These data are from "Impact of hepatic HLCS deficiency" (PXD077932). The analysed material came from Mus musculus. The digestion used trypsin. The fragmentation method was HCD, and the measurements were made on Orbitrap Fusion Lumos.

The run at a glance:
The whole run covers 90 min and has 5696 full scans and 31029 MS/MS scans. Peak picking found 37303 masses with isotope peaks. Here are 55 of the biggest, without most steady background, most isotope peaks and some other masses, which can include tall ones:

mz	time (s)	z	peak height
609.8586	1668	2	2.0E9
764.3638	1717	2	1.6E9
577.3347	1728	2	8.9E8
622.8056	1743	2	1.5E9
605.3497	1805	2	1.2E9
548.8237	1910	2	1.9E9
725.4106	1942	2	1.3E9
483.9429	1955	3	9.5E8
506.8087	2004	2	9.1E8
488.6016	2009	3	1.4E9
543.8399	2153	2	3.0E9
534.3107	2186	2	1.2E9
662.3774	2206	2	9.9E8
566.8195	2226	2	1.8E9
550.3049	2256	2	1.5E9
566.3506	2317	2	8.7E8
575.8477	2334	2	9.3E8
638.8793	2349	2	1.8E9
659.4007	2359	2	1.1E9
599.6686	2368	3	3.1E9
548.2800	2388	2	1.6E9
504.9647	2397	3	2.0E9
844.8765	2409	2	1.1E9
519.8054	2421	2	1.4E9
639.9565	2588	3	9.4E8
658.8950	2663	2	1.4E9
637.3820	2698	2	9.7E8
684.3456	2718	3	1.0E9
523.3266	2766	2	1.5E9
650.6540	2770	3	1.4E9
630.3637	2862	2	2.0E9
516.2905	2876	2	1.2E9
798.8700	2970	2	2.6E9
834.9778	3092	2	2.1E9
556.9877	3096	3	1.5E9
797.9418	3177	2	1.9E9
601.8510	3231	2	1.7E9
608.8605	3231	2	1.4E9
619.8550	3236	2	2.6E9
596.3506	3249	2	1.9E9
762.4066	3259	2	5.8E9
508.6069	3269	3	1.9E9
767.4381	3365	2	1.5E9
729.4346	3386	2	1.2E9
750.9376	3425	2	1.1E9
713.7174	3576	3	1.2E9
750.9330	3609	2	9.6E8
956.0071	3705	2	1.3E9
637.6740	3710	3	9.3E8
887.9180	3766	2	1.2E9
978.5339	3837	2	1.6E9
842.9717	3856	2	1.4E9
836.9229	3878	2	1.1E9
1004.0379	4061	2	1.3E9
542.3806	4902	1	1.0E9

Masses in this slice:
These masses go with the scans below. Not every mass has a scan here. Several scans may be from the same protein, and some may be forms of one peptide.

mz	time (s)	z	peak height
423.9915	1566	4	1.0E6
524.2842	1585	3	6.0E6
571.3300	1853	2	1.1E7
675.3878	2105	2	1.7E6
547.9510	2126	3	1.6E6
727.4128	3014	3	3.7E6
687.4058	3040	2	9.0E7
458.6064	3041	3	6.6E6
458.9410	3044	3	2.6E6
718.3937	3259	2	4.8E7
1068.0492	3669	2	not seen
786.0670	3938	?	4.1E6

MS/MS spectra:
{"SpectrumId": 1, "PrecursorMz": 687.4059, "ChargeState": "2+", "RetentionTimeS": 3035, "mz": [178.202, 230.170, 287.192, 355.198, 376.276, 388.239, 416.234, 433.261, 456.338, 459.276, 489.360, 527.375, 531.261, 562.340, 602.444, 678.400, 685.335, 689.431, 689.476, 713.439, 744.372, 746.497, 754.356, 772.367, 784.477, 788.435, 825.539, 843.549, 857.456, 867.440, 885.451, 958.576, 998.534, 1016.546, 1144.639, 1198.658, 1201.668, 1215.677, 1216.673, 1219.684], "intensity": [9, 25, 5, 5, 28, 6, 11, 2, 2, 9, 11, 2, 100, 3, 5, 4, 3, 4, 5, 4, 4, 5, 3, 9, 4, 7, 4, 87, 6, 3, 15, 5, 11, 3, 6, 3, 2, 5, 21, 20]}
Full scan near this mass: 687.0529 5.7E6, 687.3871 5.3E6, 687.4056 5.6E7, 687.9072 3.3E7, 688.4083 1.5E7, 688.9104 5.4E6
First choice: [TMT6plex]-GEDPGSLIK[TMT6plex] (secure)
From: Transmembrane protein 205 (Tmem205, Q91XE8)
Identified fragments:
b3 531.261
y6 843.549
y1 376.276
cleaved tag 230.170
b7 885.451
y2 489.360
b8 998.534
b2 416.234
b6 772.367
a2 388.239
a7 857.456
y3 602.444
y5 746.497
y4 689.476
y7 958.576
b1 287.192
PGSL internal 355.198
precursor-H2O^2+ 678.400
a6 744.372
y6-H2O 825.539
b7-H2O 867.440
b6-H2O 754.356
b5 685.335

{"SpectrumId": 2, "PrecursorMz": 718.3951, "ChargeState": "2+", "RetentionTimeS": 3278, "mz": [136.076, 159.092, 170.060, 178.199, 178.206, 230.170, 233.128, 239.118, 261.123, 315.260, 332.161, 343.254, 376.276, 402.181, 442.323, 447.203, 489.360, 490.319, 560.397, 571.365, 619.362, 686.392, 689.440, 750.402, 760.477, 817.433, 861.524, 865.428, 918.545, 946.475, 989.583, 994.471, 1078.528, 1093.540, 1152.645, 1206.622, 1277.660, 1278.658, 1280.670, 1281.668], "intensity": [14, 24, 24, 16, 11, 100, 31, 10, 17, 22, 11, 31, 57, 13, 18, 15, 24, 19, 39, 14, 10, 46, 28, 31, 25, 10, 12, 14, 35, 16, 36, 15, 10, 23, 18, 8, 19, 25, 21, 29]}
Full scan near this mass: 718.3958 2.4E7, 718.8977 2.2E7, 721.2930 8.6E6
First choice: [TMT6plex]-LVEDMENK[TMT6plex] (secure)
From: F-actin-capping protein subunit beta (Capzb, P47757)
Identified fragments:
cleaved tag 230.170
y1 376.276
b4 686.392
b1 343.254
y4 750.402
y7 1093.540
a1 315.260
y2 490.319
b2 442.323
b6 946.475
y6 994.471
y5 865.428
b3 571.365
y3 619.362
b5 817.433

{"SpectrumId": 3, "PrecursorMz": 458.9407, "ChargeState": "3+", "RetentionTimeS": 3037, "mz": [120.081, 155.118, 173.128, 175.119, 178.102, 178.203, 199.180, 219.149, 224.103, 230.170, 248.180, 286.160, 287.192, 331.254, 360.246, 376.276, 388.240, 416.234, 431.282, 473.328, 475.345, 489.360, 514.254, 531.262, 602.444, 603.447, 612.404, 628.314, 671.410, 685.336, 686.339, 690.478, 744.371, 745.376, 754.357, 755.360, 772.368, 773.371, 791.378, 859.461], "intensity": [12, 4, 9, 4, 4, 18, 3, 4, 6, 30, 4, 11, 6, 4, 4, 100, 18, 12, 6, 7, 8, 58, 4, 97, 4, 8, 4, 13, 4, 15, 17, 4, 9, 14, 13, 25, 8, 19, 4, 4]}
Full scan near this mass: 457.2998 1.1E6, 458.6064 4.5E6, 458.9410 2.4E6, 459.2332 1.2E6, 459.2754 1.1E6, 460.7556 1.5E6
First choice: [TMT6plex]-GEDPGSLIK[TMT6plex] picked at isotope +1 (secure)
From: Transmembrane protein 205 (Tmem205, Q91XE8)
Identified fragments:
y1 376.276
b3 531.262
y2 489.360
cleaved tag 230.170
b6-H2O isotope 755.360
b6 isotope 773.371
a2 388.240
b5 isotope 686.339
b5 685.336
a6 isotope 745.376
b4 628.314
b6-H2O 754.357
b2 416.234
a6 744.371
b6 772.368
y3 isotope 603.447
b1 287.192
y3 602.444

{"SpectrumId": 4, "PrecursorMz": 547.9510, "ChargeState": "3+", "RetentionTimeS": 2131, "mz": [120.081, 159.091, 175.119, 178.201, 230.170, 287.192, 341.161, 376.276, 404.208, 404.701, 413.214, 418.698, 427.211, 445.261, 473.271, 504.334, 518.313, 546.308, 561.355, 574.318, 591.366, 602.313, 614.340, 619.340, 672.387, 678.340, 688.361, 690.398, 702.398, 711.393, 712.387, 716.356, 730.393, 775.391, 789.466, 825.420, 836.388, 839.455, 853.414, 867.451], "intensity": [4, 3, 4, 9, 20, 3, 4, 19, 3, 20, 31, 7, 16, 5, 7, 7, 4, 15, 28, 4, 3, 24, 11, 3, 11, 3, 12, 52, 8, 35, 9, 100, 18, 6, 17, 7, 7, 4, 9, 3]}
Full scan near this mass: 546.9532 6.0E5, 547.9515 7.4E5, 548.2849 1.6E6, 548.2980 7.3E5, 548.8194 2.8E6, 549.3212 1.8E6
First choice: [TMT6plex]-SQTPSHPGWLM[Oxidation]R (probable)
From: Insulin receptor (Insr, P15208)
Identified fragments:
y6-CH4SO 711.393
cleaved tag 230.170
b5 730.393
b3 546.308
y5-CH4SO 614.340
b5-H2O 712.387
a5 702.398
y6 775.391
b2 445.261
y1 175.119
a6 839.455
a3 518.313
y5 678.340
imm. W 159.091
b6 867.451
Further peaks fit a co-eluting peptide: [TMT6plex]-GWENHVEGQK[TMT6plex] (3+, m/z 547.96): y1 376.276, b2 473.271, y2 504.334, y3 561.355, b3 602.313, y4 690.398, b4 716.356, y5 789.466, b5 853.414

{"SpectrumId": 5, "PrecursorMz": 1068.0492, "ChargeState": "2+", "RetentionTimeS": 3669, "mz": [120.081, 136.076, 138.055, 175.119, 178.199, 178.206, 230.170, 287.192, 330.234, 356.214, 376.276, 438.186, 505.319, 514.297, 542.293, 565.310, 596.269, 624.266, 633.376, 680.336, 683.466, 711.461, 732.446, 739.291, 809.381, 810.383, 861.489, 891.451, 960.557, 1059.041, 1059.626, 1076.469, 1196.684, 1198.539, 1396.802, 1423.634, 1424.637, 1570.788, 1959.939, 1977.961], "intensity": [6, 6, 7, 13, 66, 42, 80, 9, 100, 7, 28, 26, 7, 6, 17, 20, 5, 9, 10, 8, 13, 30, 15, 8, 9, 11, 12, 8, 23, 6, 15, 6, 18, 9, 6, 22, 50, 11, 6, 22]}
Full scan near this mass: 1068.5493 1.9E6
First choice: [TMT6plex]-GC[Trioxidation]WDSIHVVEVQEK[TMT6plex] (probable)
From: F-actin-capping protein subunit beta (Capzb, P47757)
Identified fragments:
cleaved tag 230.170
y1 376.276
b2 438.186
y6 960.557
y8 1196.684
y7 1059.626
y4 732.446
y5 861.489
y3 633.376
b1 287.192
b3 624.266
b4 739.291
y2 505.319
y10 1396.802
b7 1076.469
precursor-H2O^2+ 1059.041
a3 596.269

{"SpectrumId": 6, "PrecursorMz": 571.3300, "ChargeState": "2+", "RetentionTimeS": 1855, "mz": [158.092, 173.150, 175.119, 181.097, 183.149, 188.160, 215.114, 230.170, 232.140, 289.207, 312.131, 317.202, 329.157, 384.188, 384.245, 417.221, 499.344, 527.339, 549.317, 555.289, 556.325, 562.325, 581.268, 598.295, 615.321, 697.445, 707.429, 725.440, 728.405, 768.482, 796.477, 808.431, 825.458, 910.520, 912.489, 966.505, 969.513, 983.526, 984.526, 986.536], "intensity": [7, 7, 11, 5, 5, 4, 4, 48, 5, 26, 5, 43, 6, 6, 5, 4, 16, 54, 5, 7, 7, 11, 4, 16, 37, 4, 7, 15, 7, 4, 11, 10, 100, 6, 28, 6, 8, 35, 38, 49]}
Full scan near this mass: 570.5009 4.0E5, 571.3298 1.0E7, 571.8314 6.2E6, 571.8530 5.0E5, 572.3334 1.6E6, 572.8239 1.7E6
First choice: [TMT6plex]-SPLPTANGR (secure)
From: Hemopexin (Hpx, Q91X72)
Identified fragments:
y8 825.458
b3 527.339
cleaved tag 230.170
b1 317.202
y6 615.321
a1 289.207
y6-NH3 598.295
a3 499.344
b5 725.440
precursor-H2O^2+ 562.325
y1 175.119
b6 796.477
y8-NH3 808.431
y1-NH3 158.092
y7 728.405
b5-H2O 707.429
b7 910.520
y3-NH3 329.157
PTAN internal 384.188
y2 232.140
y2-NH3 215.114
a5 697.445
a6 768.482
y4 417.221

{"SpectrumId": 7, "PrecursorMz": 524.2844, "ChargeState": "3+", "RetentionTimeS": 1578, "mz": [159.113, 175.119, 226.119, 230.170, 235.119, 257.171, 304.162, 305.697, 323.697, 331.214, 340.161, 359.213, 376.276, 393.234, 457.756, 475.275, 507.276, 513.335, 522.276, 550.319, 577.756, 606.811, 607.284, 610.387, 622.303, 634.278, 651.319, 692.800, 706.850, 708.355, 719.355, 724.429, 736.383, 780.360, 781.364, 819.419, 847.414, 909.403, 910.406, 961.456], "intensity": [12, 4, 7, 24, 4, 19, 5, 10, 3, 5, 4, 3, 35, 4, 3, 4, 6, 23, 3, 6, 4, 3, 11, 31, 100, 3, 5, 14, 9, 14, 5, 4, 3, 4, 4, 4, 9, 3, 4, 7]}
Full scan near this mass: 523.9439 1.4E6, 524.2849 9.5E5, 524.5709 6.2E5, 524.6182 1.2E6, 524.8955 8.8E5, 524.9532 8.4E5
First choice: [TMT6plex]-YGGDPQNPHK[TMT6plex] (secure)
From: Large ribosomal subunit protein uL30m (Mrpl30, Q9D7N6)
Identified fragments:
b4 622.303
y1 376.276
y3 610.387
cleaved tag 230.170
y2 513.335
y2^2+ 257.171
y3^2+ 305.697
b6 847.414
b7 961.456
PQ internal 226.119
b3 507.276
b5 719.355
a6 819.419
y6^2+ 475.275
PQN internal 340.161
y4 724.429
PH internal 235.119
b1 393.234

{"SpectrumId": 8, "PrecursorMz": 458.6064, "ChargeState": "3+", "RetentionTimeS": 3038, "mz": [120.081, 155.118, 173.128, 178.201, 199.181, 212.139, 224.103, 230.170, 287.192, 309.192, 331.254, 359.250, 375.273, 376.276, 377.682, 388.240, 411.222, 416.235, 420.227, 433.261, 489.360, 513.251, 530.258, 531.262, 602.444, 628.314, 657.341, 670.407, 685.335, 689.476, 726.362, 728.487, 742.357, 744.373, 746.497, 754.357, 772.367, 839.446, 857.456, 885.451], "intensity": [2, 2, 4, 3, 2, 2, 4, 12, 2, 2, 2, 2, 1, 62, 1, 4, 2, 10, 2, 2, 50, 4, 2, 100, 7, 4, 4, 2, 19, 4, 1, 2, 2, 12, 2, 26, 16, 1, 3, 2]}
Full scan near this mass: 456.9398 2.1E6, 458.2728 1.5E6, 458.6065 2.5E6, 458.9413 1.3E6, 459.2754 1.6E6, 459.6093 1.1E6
The same neutral mass as scan 1, at another charge and at about the same time. Shared peaks include that scan's b5, b6, b7, y1, y2, y3, y4 and y5.
First choice: [TMT6plex]-GEDPGSLIK[TMT6plex] (secure)
From: Transmembrane protein 205 (Tmem205, Q91XE8)
Identified fragments:
b3 531.262
y1 376.276
y2 489.360
b6-H2O 754.357
b5 685.335
b6 772.367
a6 744.373
cleaved tag 230.170
b2 416.235
y3 602.444
a5 657.341
b3-H2O 513.251
b4 628.314
a2 388.240
y4 689.476
a7 857.456
b1 287.192
b7 885.451
y1-NH3 359.250
y5 746.497
y5-H2O 728.487

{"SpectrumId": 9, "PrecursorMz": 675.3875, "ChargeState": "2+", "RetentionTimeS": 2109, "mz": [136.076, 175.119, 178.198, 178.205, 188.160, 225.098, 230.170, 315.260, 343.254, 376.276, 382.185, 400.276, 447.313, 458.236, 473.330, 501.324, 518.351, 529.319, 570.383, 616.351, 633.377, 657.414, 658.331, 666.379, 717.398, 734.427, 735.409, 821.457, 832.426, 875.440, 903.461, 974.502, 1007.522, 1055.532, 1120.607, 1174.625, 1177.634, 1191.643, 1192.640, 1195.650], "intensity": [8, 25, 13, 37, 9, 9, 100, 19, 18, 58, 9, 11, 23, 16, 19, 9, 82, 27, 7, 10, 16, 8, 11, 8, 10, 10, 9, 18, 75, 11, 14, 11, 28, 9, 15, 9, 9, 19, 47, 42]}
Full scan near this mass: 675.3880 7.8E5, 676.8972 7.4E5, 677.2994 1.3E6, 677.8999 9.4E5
First choice: [TMT6plex]-LGESTN[Deamidated]AAK[TMT6plex] (secure)
From: Sideroflexin-1 (Sfxn1, Q99JR1)
Identified fragments:
cleaved tag 230.170
y3 518.351
b6 832.426
y1 376.276
y8 1007.522
b3 529.319
y2 447.313
a1 315.260
y6 821.457
b1 343.254
y4 633.377
b7 903.461
b2 400.276
b8 974.502
b4 616.351
y5 734.427
b5 717.398
a3 501.324
precursor-H2O^2+ 666.379

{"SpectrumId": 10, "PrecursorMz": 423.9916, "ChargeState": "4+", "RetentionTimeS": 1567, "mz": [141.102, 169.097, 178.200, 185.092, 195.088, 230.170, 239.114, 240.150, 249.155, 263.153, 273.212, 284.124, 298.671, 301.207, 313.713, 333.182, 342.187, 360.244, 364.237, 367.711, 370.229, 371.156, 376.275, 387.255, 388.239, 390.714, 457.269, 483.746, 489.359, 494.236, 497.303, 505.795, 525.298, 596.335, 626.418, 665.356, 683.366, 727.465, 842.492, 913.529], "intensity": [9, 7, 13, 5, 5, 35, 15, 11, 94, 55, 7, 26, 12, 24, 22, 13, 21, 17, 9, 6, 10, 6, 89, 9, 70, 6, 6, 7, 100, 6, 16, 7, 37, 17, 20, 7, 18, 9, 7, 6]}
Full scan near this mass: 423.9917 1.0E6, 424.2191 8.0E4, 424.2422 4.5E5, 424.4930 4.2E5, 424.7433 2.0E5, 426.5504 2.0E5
First choice: [TMT6plex]-ASHASPADTHLK[TMT6plex] (secure)
From: Homer protein homolog 2 (Homer2, Q9QWW1)
Identified fragments:
y2 489.359
y1 376.275
b2 388.239
b3^2+ 263.153
b3 525.298
cleaved tag 230.170
PAD internal 284.124
b1 301.207
y3^2+ 313.713
b5^2+ 342.187
y3 626.418
b5 683.366
a2 360.244
b4 596.335
a3 497.303
TH internal 239.114
b5-H2O^2+ 333.182
b4^2+ 298.671
b2-H2O 370.229
y4 727.465
PA-CO internal 141.102
y4^2+ 364.237
b8^2+ 483.746
y5 842.492
a1 273.212
y7^2+ 505.795
b5-H2O 665.356
PA internal 169.097
SPAD internal 371.156
b6^2+ 390.714
y6 913.529
y6^2+ 457.269
SP internal 185.092

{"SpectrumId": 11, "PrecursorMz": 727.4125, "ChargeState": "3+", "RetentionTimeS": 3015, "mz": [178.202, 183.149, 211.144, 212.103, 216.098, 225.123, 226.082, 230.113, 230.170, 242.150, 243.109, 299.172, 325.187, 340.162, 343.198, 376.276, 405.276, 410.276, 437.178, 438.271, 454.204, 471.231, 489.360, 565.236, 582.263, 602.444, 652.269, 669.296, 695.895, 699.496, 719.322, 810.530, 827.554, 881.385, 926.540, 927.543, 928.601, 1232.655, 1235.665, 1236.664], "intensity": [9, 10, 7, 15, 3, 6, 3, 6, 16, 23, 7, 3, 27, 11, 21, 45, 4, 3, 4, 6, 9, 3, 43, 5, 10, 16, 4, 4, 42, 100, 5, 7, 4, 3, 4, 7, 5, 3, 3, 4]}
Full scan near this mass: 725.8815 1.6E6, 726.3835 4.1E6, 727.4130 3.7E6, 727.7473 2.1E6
First choice: IQTLPNQNQSQTQPLLK[TMT6plex] (secure)
From: Cell division cycle and apoptosis regulator protein 1 (Ccar1, Q8CH18)
Identified fragments:
y4 699.496
y1 376.276
y2 489.360
b3-H2O 325.187
b2 242.150
b3 343.198
cleaved tag 230.170
y3 602.444
PN internal 212.103
PNQ internal 340.162
LP-CO internal 183.149
PNQNQ internal 582.263
PNQN internal 454.204
NQ internal 243.109
y5-NH3 810.530
LP internal 211.144
QT internal 230.113
b2-NH3 225.123
b4-H2O 438.271
y6 928.601
y5 827.554
PNQNQS internal 669.296
QS internal 216.098

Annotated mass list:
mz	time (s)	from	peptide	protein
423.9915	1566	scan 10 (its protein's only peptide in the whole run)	[TMT6plex]-ASHASPADTHLK[TMT6plex]	Homer2 (rests on one peptide)
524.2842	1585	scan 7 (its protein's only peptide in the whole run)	[TMT6plex]-YGGDPQNPHK[TMT6plex]	Mrpl30 (rests on one peptide)
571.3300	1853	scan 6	[TMT6plex]-SPLPTANGR	Hpx
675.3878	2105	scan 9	[TMT6plex]-LGESTN[Deamidated]AAK[TMT6plex]	Sfxn1
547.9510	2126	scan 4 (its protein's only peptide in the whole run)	[TMT6plex]-SQTPSHPGWLM[Oxidation]R	Insr (rests on one peptide)
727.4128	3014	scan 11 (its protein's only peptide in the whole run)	IQTLPNQNQSQTQPLLK[TMT6plex]	Ccar1 (rests on one peptide)
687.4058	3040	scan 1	[TMT6plex]-GEDPGSLIK[TMT6plex]	Tmem205
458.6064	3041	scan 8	[TMT6plex]-GEDPGSLIK[TMT6plex]	Tmem205
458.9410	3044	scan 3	[TMT6plex]-GEDPGSLIK[TMT6plex] picked at isotope +1	Tmem205
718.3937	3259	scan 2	[TMT6plex]-LVEDMENK[TMT6plex]	Capzb
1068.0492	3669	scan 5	[TMT6plex]-GC[Trioxidation]WDSIHVVEVQEK[TMT6plex]	Capzb
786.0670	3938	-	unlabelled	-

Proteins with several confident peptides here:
- Scans 2 and 5: 2 peptides of F-actin-capping protein subunit beta (Capzb, P47757). These scans cover residues 146-159 and 216-223 of its 277 residues.